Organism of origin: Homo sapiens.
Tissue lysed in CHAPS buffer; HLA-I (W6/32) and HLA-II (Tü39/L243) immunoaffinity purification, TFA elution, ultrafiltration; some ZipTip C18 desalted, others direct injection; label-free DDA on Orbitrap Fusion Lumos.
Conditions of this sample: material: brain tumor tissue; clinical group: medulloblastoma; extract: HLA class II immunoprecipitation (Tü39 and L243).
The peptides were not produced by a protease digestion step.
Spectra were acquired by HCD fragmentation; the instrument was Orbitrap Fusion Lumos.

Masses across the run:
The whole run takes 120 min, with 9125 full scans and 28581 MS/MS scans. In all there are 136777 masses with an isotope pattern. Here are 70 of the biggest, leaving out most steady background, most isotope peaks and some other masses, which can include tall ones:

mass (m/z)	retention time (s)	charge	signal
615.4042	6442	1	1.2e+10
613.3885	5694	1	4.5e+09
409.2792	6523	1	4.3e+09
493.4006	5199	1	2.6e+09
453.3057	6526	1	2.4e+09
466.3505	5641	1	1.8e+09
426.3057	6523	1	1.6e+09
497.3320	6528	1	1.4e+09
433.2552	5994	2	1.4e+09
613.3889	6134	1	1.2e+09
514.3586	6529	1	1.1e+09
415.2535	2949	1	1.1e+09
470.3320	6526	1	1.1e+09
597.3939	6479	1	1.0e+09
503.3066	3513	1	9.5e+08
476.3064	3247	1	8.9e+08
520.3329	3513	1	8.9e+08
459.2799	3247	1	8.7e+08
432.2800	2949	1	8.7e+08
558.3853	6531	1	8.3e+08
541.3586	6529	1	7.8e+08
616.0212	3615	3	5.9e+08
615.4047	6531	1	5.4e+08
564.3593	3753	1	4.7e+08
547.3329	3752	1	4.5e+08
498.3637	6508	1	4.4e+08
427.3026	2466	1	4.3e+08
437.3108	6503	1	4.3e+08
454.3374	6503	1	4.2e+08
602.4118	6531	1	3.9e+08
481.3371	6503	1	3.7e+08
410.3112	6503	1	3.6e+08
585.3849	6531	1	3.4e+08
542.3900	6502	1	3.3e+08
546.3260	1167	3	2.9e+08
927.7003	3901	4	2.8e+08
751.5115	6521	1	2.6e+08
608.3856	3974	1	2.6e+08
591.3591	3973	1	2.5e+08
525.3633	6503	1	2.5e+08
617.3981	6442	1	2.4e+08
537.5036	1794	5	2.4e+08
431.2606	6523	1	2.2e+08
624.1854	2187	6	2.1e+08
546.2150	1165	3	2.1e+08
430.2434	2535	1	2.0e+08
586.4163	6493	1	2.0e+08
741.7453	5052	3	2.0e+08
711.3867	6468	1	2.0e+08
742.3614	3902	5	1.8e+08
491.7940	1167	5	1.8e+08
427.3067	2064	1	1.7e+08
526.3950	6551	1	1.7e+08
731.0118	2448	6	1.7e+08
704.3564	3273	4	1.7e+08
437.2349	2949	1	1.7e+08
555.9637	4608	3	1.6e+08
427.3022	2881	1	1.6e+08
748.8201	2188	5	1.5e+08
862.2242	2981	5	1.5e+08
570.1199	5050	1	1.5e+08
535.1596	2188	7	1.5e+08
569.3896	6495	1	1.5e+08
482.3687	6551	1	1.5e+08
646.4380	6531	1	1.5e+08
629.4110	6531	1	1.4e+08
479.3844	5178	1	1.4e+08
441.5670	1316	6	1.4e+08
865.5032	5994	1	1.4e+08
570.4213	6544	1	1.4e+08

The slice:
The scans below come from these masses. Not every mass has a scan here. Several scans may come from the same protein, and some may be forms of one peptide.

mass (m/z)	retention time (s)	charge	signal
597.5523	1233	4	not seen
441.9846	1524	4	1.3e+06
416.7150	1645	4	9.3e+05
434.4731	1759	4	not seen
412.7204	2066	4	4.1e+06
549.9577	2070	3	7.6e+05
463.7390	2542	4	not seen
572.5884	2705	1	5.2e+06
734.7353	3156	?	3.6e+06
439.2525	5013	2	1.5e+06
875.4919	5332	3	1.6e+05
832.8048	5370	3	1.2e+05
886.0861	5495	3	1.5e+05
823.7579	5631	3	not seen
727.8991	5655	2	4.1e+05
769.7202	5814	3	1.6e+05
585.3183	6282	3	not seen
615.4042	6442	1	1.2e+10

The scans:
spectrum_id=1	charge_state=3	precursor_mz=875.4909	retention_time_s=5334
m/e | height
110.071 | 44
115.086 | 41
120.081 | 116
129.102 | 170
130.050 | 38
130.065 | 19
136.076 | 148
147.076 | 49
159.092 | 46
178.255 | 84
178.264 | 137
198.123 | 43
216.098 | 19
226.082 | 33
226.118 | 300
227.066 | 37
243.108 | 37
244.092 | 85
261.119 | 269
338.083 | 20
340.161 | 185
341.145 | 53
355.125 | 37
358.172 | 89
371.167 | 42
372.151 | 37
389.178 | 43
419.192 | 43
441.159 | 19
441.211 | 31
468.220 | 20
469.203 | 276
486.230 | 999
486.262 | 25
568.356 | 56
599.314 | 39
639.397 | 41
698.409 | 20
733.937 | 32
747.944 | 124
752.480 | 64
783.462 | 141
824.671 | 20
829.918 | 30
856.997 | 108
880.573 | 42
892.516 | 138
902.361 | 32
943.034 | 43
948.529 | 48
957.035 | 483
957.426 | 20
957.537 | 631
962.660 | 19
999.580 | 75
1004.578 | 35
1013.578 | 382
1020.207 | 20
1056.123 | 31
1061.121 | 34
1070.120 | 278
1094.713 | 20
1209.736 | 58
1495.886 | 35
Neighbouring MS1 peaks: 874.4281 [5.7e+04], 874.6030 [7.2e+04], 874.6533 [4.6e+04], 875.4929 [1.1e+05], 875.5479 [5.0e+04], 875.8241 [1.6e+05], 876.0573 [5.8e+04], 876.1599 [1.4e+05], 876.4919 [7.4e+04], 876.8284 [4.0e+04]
Peak labels: y1+ 147.076 | y2+ 261.119 | y3+ 389.178 | y4+ 486.230 | y5+ 599.314 | b5+ 568.356 | b6+ 639.397 | b7+ 752.480 | b8+ 880.573 | b10+ 1094.713 | b11+ 1209.736 | b12++ 698.409 | b13++ 747.944 | b14++ 783.462 | b15++ 856.997 | b16++ 892.516 | b17++ 957.035 | b18++ 1013.578 | b19++ 1070.120 | y1-NH3+ 130.050 | y2-H2O+ 243.108 | y2-NH3+ 244.092 | y3-H2O+ 371.167 | y3-NH3+ 372.151 | y4-H2O+ 468.220 | y4-NH3+ 469.203 | b17-NH3++ 948.529 | b18-H2O++ 1004.578 | b19-H2O++ 1061.121 | int PQ-CO 198.123 | int PQ 226.118 | int PQN 340.161 | int AFAE 419.192 | imm F 120.081 | imm W 159.092 | b17++ M+1 957.537
Ranking:
#1 (ac)-AGRKLALKTIDWVAFAEIIPQNQ: 90%
#2 AGRK(ac)LALKTIDWVAFAEIIPQNQ: 10%
From: ATP synthase peripheral stalk subunit d, mitochondrial (ATP5PD, O75947)

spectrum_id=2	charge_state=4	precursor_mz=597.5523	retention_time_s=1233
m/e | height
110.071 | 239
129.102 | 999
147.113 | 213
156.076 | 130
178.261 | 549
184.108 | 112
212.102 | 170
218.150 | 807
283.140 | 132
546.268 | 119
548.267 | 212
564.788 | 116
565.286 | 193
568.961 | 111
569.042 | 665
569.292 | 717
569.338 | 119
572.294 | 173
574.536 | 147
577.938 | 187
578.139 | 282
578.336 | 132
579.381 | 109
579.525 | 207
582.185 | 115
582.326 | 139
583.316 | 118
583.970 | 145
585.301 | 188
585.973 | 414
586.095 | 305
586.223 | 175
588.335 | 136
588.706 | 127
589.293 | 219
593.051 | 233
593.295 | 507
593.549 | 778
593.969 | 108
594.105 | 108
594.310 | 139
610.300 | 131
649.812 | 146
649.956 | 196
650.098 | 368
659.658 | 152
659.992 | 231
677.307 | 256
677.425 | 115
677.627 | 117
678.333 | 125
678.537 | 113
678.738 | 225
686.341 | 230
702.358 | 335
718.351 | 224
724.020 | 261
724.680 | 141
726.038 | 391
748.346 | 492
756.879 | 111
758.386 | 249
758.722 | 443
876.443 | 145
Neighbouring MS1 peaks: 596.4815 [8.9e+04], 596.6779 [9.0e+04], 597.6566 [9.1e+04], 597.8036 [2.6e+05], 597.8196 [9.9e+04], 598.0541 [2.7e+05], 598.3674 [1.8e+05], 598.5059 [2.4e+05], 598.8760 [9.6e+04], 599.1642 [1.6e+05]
Peak labels: y1+ 147.113 | y2+ 218.150 | y6+ 548.267 | y7+ 677.307 | y8+ 748.346 | y9+ 876.443 | y11++ 546.268 | y12++ 610.300 | y19+++ 659.658 | y20+++ 702.358 | y21+++ 726.038 | y22+++ 758.386 | y22++++ 569.042 | b2+ 212.102 | b3+ 283.140 | b21+++ 724.020 | y1-H2O+ 129.102 | a2+ 184.108 | parent-H2O++++ 593.051 | parent-NH3++++ 593.295 | y22++++ M+1 569.292 | parent-NH3++++ M+1 593.549 | y19+++ M+1 659.992 | y22+++ M+1 758.722
Ranking:
#1 NPAKNRDASTLQSQKAEGTGDAK: 99%
From: High mobility group nucleosome-binding domain-containing protein 4 (HMGN4, O00479)

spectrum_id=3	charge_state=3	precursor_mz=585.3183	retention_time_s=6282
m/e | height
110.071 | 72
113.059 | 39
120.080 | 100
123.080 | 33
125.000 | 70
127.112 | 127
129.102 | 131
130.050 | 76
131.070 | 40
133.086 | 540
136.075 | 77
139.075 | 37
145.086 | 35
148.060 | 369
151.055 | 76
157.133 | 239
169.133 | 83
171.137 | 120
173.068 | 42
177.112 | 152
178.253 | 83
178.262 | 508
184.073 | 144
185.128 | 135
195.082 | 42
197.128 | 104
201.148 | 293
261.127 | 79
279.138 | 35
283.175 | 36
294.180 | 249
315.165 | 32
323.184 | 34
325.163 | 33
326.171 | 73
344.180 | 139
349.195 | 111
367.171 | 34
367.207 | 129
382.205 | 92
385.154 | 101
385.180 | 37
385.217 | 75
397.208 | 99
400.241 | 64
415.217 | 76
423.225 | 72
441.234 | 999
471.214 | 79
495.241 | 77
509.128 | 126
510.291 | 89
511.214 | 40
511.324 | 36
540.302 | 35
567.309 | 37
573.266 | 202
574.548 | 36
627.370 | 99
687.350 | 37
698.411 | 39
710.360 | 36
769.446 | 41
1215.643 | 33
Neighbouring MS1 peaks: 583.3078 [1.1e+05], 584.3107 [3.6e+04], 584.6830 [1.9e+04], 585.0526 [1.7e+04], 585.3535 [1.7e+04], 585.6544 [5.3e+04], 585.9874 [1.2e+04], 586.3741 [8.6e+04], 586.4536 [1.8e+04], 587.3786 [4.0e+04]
Peak labels: y1+ 148.060 | y3+ 344.180 | y4+ 441.234 | y5+ 540.302 | b2+ 185.128 | b4+ 415.217 | b6+ 627.370 | b7+ 698.411 | b8+ 769.446 | y1-H2O+ 130.050 | y3-H2O+ 326.171 | y4-H2O+ 423.225 | b4-H2O+ 397.208 | b5-H2O+ 510.291 | a2+ 157.133 | int VPP 294.180 | int SNL 315.165
Ranking:
#1 AIETIVAAMSNLVPPVE: 99%
From: Guanine nucleotide-binding protein G(s) subunit alpha isoforms short (GNAS, P63092)

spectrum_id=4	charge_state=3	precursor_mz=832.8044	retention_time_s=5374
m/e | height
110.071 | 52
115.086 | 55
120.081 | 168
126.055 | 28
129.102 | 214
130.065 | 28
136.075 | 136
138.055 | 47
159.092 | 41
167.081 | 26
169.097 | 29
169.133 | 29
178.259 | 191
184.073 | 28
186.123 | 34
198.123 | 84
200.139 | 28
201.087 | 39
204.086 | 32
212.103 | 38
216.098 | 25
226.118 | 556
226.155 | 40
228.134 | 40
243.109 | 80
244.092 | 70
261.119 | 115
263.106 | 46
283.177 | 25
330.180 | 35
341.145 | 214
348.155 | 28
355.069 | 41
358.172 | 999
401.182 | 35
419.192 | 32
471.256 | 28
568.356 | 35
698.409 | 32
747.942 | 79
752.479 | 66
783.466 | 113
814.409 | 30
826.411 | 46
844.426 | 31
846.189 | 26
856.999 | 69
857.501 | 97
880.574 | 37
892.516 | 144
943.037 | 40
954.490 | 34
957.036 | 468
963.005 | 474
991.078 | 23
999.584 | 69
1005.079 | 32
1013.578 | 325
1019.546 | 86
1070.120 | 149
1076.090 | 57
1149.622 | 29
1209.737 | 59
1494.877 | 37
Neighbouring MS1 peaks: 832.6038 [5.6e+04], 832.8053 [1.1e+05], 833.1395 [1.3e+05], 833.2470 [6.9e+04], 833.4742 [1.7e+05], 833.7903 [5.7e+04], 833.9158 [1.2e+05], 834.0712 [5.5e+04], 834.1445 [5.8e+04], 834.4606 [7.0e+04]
Relative to scan 1, the neutral mass is about 128.06 Da lighter. Shared peaks include scan 1's b12++, b13++, b14++, b15++, b16++, b17++, b18++ and b19++. Moved by the same mass: that scan's y3+ to 261.119 (y2+ here), y4+ to 358.172 (y3+ here), y5+ to 471.256 (y4+ here).
Peak labels: y2+ 261.119 | y3+ 358.172 | y4+ 471.256 | b5+ 568.356 | b7+ 752.479 | b8+ 880.574 | b11+ 1209.737 | b12++ 698.409 | b13+ 1494.877 | b13++ 747.942 | b14++ 783.466 | b15++ 856.999 | b16++ 892.516 | b17++ 957.036 | b18++ 1013.578 | b19++ 1070.120 | y2-H2O+ 243.109 | y2-NH3+ 244.092 | y3-NH3+ 341.145 | int PQ-CO 198.123 | int AE 201.087 | int PQ 226.118 | int FAE 348.155 | int DWV 401.182 | int AFAE 419.192 | imm F 120.081 | imm W 159.092 | b15++ M+1 857.501
Ranking:
#1 (ac)-AGRKLALKTIDWVAFAEIIPQN: 90%
#2 AGRK(ac)LALKTIDWVAFAEIIPQN: 10%
From: ATP synthase peripheral stalk subunit d, mitochondrial (ATP5PD, O75947)

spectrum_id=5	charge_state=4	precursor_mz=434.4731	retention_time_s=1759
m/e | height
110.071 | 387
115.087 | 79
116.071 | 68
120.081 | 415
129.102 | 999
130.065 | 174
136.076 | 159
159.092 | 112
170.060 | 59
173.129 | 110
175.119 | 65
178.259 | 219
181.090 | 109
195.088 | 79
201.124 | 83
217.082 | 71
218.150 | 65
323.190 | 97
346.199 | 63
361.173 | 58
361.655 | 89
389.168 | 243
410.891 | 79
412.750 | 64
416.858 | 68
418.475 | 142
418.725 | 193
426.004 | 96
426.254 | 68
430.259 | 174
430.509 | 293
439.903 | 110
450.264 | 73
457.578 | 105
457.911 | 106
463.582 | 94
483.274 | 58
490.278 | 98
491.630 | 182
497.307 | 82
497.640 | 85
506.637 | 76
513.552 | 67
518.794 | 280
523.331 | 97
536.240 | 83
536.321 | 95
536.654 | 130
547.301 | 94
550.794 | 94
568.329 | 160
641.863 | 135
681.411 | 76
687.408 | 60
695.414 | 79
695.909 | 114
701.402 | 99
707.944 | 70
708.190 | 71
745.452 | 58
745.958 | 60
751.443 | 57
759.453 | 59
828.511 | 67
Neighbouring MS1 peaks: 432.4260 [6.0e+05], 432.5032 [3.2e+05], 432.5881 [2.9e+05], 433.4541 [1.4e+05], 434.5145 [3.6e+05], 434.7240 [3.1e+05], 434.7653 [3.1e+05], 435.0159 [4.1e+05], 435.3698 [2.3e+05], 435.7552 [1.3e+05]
Peak labels: y4+ 490.278 | y9++ 550.794 | b2+ 195.088 | b4+ 389.168 | b5+ 536.240 | y9-CH4SO++ 518.794 | a4+ 361.173 | parent-CH4SO++++ 418.475 | imm H 110.071 | imm F 120.081 | parent-CH4SO++++ M+1 418.725
Ranking:
#1 HGGHFVHM(ox)RGLPFRA: 90%
From: Heterogeneous nuclear ribonucleoprotein H3 (HNRNPH3, P31942)

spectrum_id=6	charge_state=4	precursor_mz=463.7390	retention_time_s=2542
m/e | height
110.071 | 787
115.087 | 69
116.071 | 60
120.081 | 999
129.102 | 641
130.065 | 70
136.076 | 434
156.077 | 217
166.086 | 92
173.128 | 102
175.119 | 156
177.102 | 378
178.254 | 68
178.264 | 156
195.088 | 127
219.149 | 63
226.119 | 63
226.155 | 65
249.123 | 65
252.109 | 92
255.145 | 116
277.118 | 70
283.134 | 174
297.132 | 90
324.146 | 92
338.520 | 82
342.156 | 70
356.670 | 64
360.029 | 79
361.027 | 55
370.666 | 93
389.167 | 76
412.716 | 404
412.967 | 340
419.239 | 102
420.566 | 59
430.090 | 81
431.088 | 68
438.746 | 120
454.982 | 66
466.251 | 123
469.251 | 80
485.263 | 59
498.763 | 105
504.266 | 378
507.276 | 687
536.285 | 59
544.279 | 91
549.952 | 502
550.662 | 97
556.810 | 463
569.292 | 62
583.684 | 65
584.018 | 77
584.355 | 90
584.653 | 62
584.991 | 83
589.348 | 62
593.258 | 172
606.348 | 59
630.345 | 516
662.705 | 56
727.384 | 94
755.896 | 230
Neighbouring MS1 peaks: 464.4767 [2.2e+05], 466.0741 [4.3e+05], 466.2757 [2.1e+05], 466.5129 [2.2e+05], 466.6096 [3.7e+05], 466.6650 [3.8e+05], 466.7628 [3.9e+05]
Peak labels: y1+ 175.119 | y3+ 419.239 | y5+ 589.348 | y7++ 438.746 | y8++ 507.276 | y8+++ 338.520 | y9++ 556.810 | y10++ 630.345 | y10+++ 420.566 | y11+++ 466.251 | y12++ 727.384 | y12+++ 485.263 | y13++ 755.896 | y13+++ 504.266 | y14+++ 549.952 | y14++++ 412.716 | b3+ 342.156 | b6+ 593.258 | b6++ 297.132 | b7++ 370.666 | y8-NH3++ 498.763 | b3-H2O+ 324.146 | a2+ 177.102 | int HG 195.088 | int HGG 252.109 | int HGGH 389.167 | imm H 110.071 | imm F 120.081 | y14++++ M+1 412.967
Ranking:
#1 GFHGGHFVHMRGLPFR: 99%
From: Heterogeneous nuclear ribonucleoprotein H3 (HNRNPH3, P31942)

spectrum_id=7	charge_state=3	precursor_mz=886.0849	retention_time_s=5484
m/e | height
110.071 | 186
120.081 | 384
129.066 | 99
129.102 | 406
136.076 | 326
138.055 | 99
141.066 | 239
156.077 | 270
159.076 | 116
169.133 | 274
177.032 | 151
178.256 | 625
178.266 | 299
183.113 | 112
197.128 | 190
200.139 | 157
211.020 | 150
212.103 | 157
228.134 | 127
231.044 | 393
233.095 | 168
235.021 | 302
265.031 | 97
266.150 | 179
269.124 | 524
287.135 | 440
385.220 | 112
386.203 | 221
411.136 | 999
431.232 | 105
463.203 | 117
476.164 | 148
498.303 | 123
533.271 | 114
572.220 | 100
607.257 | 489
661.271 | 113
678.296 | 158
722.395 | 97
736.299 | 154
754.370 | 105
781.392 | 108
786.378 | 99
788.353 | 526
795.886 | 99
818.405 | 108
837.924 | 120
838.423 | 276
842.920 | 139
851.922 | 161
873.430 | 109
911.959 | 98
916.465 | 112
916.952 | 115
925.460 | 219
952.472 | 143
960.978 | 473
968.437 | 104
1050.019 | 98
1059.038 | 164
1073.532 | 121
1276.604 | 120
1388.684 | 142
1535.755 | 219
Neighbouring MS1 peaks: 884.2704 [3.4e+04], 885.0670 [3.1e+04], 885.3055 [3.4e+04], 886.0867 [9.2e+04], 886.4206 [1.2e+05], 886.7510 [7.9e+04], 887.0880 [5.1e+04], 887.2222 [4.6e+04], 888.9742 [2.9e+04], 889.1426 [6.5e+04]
Peak labels: no ion series assigned
Ranking: unidentified

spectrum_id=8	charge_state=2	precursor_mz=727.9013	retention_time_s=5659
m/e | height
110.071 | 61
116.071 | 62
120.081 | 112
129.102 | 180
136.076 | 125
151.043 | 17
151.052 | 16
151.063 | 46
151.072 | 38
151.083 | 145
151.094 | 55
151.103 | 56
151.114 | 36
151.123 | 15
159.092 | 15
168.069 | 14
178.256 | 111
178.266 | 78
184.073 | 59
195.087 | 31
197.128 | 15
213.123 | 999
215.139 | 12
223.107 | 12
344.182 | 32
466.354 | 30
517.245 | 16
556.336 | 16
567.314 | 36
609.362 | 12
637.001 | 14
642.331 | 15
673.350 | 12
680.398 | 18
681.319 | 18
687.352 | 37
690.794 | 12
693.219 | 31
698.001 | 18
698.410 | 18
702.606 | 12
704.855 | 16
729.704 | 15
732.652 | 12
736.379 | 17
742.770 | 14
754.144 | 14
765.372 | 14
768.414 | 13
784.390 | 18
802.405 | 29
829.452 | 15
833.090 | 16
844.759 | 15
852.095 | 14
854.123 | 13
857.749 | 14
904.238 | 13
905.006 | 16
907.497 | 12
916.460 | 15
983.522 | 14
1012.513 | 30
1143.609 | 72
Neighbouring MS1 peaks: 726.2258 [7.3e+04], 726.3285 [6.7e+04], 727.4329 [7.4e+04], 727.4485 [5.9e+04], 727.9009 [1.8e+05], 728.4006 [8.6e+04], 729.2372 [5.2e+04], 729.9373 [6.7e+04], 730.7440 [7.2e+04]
Peak labels: y1+ 116.071 | y2+ 213.123 | b3+ 344.182 | b5+ 556.336 | b7+ 698.410 | b8+ 829.452 | b11+ 1143.609 | b6-H2O+ 609.362 | b7-H2O+ 680.398 | b10-H2O+ 1012.513 | a2+ 215.139 | int VP 197.128
Ranking:
#1 IETIVAAMSNLVPP: 99%
From: Guanine nucleotide-binding protein G(s) subunit alpha isoforms short (GNAS, P63092)

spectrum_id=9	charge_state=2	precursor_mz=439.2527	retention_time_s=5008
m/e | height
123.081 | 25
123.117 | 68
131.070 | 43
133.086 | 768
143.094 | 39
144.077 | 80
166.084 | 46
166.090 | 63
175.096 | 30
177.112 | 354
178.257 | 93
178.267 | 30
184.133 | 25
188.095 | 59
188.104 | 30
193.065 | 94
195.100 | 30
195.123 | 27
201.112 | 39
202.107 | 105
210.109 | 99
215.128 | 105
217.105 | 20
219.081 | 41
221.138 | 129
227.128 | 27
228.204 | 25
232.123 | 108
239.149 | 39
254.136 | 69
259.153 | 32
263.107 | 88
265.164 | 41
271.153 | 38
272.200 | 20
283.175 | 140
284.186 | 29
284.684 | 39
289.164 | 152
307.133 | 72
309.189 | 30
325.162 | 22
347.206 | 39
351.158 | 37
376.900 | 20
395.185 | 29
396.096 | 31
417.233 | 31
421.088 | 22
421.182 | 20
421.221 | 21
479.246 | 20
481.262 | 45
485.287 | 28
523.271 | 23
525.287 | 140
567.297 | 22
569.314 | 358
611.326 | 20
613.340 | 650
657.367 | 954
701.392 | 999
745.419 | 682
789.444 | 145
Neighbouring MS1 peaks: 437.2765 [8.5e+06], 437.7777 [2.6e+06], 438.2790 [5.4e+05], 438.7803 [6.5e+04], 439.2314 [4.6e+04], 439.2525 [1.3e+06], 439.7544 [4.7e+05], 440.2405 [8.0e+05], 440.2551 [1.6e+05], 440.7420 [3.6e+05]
Peak labels: no ion series assigned
Ranking: no reliable match

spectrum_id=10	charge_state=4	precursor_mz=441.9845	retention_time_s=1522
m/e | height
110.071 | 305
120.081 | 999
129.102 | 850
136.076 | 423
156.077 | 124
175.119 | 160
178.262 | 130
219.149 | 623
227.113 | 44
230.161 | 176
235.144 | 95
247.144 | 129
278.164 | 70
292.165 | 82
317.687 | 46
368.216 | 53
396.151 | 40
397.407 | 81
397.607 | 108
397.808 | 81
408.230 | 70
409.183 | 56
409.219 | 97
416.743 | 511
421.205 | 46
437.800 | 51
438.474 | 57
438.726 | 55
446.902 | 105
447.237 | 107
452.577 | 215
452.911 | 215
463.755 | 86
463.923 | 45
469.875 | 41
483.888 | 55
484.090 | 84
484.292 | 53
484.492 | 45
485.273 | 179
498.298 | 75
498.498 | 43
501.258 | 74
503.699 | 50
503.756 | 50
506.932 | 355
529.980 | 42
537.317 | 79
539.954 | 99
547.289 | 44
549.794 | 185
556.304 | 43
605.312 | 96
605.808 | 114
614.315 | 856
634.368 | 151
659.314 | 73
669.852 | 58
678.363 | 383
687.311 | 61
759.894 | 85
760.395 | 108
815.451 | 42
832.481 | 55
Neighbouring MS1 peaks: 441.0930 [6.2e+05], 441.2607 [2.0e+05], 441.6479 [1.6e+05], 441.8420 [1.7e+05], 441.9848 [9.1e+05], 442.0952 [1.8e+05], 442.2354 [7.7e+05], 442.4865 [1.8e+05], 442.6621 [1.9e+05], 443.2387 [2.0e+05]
Peak labels: y1+ 175.119 | y3++ 230.161 | y5++ 368.216 | y6+ 832.481 | y6++ 416.743 | y6+++ 278.164 | y7++ 485.273 | y8++ 549.794 | y9++ 614.315 | y10++ 678.363 | y10+++ 452.577 | y11++ 759.894 | y11+++ 506.932 | y12+++ 539.954 | b2+ 247.144 | y6-NH3+ 815.451 | y6-NH3++ 408.230 | y9-H2O++ 605.312 | y9-NH3++ 605.808 | y10-NH3++ 669.852 | a2+ 219.149 | int YK 292.165 | int EEH 396.151 | int YKE 421.205 | imm H 110.071 | imm F 120.081 | imm Y 136.076 | y10+++ M+1 452.911 | y11++ M+1 760.395
Ranking:
#1 FVYKEEHPFEKRR: 99%
From: Gamma-aminobutyric acid receptor-associated protein (GABARAP, O95166)

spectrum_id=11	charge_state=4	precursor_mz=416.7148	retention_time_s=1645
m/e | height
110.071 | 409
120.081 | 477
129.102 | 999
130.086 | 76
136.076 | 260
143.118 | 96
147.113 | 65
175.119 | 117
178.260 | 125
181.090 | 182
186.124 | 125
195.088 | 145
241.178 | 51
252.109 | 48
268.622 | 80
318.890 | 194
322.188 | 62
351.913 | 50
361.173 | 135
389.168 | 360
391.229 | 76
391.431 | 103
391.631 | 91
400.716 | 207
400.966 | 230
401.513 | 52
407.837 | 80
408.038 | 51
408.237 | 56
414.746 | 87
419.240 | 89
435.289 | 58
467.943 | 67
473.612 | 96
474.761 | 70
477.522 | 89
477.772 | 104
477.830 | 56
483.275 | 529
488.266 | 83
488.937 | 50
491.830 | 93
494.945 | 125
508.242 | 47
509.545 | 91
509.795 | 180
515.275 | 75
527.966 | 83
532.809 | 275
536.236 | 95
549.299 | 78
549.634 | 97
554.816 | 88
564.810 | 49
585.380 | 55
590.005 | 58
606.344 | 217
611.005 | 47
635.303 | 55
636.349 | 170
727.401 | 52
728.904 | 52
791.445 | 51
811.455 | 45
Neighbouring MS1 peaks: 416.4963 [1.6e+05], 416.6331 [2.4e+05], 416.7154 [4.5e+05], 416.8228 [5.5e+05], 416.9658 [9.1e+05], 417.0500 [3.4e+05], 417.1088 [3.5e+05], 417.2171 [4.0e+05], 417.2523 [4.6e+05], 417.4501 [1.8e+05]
Relative to scan 5, this peptide measures about 71.03 Da lighter. Shared peaks include that scan's b2+, b4+ and b5+. Moved by the same mass, divided by the ion's charge: scan 5's y4+ to 419.240 (y3+ here), y9++ to 515.275 (y8++ here).
Peak labels: y1+ 175.119 | y2+ 322.188 | y3+ 419.240 | y8++ 515.275 | y9++ 564.810 | b2+ 195.088 | b3+ 252.109 | b4+ 389.168 | b5+ 536.236 | b5++ 268.622 | b6+ 635.303 | y8-CH4SO++ 483.275 | y9-CH4SO++ 532.809 | a4+ 361.173 | a5+ 508.242 | parent-CH4SO++++ 400.716 | imm H 110.071 | imm F 120.081 | parent-CH4SO++++ M+1 400.966
Ranking:
#1 HGGHFVHM(ox)RGLPFR: 98%
From: Heterogeneous nuclear ribonucleoprotein H3 (HNRNPH3, P31942)

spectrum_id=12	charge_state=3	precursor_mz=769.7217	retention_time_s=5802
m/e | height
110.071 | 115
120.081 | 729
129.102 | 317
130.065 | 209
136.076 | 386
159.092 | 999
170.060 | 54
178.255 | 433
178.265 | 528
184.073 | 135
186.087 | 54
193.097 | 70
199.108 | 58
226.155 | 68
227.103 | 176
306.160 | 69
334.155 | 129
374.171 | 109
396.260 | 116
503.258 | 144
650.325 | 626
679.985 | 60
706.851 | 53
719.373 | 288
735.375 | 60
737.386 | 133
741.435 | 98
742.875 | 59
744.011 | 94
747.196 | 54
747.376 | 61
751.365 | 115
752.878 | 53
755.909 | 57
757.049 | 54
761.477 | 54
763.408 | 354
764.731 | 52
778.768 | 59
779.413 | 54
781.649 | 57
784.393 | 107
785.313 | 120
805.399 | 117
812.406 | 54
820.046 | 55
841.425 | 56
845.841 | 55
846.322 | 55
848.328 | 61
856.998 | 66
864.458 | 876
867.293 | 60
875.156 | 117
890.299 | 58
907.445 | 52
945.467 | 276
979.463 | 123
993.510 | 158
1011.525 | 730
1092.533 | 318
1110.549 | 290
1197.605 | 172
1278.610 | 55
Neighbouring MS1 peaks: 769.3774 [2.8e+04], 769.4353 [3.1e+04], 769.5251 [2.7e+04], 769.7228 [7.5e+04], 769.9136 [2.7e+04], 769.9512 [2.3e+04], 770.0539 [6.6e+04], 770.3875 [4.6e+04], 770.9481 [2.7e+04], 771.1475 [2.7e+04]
Peak labels: y4+ 503.258 | y5+ 650.325 | y6+ 763.408 | y7+ 864.458 | y8+ 1011.525 | y9+ 1197.605 | b2+ 227.103 | b7+ 737.386 | b10+ 1110.549 | y8-H2O+ 993.510 | b7-H2O+ 719.373 | b9-H2O+ 945.467 | b10-H2O+ 1092.533 | b11-H2O+ 1278.610 | a2+ 199.108 | int PK 226.155 | int FW-CO 306.160 | int FW 334.155 | int PEF 374.171 | int PKGI 396.260 | imm F 120.081 | imm W 159.092
Ranking:
#1 EPDPKGIPEFWFTIFRNVD: 90%
From: Nucleosome assembly protein 1-like 4 (NAP1L4, Q99733)

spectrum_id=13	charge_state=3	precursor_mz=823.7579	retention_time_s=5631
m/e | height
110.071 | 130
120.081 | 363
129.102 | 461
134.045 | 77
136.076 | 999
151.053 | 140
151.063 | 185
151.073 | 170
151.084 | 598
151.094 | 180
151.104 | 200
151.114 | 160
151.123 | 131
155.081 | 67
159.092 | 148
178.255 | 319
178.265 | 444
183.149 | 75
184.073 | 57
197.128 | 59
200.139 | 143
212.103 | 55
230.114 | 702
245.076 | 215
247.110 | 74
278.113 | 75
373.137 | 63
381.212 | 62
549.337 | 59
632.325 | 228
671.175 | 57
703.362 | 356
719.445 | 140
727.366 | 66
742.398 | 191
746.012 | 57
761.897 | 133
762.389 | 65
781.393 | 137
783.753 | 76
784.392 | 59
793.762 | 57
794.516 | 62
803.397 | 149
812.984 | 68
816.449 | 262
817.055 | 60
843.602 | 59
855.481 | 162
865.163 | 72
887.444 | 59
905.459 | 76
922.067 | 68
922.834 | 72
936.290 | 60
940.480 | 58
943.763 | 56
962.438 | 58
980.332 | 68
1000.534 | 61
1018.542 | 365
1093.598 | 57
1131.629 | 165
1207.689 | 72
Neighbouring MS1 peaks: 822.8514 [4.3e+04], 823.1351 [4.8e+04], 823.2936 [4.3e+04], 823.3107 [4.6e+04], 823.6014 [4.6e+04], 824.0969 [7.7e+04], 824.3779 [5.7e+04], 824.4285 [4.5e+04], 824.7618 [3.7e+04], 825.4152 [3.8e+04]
Peak labels: y1+ 134.045 | y5+ 632.325 | y6+ 703.362 | y7+ 816.449 | b7+ 742.398 | b8+ 855.481 | b9+ 1018.542 | b10+ 1131.629 | y2-H2O+ 245.076 | y3-H2O+ 373.137 | b4-H2O+ 381.212 | b9-H2O+ 1000.534 | a2+ 183.149 | imm Y 136.076
Ranking:
#1 LPSTLTELYLYNNMIAKIQED: 90%
From: Toll-like receptor 7 (TLR7, Q9NYK1)

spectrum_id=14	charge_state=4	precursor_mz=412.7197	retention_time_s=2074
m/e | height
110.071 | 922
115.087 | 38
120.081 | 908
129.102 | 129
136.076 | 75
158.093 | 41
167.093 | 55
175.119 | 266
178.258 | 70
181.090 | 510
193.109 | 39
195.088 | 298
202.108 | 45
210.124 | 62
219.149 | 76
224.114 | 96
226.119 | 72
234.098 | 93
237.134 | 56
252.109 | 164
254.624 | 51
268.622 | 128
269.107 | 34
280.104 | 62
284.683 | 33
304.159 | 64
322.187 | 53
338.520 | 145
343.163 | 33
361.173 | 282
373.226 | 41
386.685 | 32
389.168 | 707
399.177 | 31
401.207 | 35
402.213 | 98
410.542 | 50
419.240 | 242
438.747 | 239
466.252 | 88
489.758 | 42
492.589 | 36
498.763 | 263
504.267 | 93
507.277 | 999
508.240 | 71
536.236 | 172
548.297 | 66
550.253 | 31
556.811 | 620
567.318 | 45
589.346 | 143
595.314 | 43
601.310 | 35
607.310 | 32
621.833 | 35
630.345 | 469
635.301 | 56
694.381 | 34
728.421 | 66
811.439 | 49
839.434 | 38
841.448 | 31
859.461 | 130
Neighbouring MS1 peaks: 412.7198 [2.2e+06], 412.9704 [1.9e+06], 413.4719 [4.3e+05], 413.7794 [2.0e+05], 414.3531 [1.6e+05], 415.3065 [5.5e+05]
Compared with scan 11, the neutral mass is about 15.98 Da lighter. Recurring here: that scan's b3+, b4+, b5+, b5++, b6+, y1+, y2+ and y3+. Shifted by that mass, divided by the ion's charge: that scan's y8++ to 507.277, y9++ to 556.811.
Peak labels: y1+ 175.119 | y2+ 322.187 | y3+ 419.240 | y3++ 210.124 | y5+ 589.346 | y6++ 373.226 | y7++ 438.747 | y8++ 507.277 | y8+++ 338.520 | y9++ 556.811 | y10++ 630.345 | y11+++ 466.252 | y13+++ 504.267 | b2+ 195.088 | b3+ 252.109 | b4+ 389.168 | b5+ 536.236 | b5++ 268.622 | b6+ 635.301 | b7++ 386.685 | b11+++ 410.542 | y1-NH3+ 158.093 | y3-NH3+ 402.213 | y6-NH3+ 728.421 | y7-NH3+ 859.461 | y8-NH3++ 498.763 | y9-NH3++ 548.297 | y10-NH3++ 621.833 | b3-H2O+ 234.098 | b10-NH3++ 550.253 | a2+ 167.093 | a3+ 224.114 | a4+ 361.173 | a5+ 508.240 | a6+ 607.310 | int VH 237.134 | int HM 269.107 | int GGHF 399.177 | imm H 110.071 | imm F 120.081
Ranking:
#1 HGGHFVHMRGLPFR: 90%
From: Heterogeneous nuclear ribonucleoprotein H3 (HNRNPH3, P31942)

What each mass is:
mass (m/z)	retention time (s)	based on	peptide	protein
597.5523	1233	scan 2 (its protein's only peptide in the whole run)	NPAKNRDASTLQSQKAEGTGDAK	HMGN4 (rests on one peptide)
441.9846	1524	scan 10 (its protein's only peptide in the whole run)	FVYKEEHPFEKRR	GABARAP (rests on one peptide)
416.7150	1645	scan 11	HGGHFVHM(ox)RGLPFR	HNRNPH3
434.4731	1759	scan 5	HGGHFVHM(ox)RGLPFRA	HNRNPH3
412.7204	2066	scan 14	HGGHFVHMRGLPFR	HNRNPH3
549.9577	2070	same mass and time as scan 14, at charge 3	HGGHFVHMRGLPFR	HNRNPH3
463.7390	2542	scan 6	GFHGGHFVHMRGLPFR	HNRNPH3
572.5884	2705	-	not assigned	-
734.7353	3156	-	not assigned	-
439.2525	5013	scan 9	not assigned	-
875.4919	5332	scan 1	(ac)-AGRKLALKTIDWVAFAEIIPQNQ (site uncertain)	ATP5PD
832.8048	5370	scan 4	(ac)-AGRKLALKTIDWVAFAEIIPQN (site uncertain)	ATP5PD
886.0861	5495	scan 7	not assigned	-
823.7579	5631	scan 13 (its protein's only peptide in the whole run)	LPSTLTELYLYNNMIAKIQED	TLR7 (rests on one peptide)
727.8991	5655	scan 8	IETIVAAMSNLVPP	GNAS
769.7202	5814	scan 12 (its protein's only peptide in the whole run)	EPDPKGIPEFWFTIFRNVD	NAP1L4 (rests on one peptide)
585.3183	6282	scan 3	AIETIVAAMSNLVPPVE	GNAS
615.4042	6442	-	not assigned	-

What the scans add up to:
- Scans 1 and 4: 2 peptides of ATP synthase peripheral stalk subunit d, mitochondrial (ATP5PD, O75947). These scans cover residues 2-24 of its 161 residues.
- Scans 3 and 8: 2 peptides of Guanine nucleotide-binding protein G(s) subunit alpha isoforms short (GNAS, P63092). These scans cover residues 102-118 of its 394 residues.
- Scans 5, 6, 11 and 14: 3 peptides of Heterogeneous nuclear ribonucleoprotein H3 (HNRNPH3, P31942). These scans cover residues 190-206 of its 346 residues.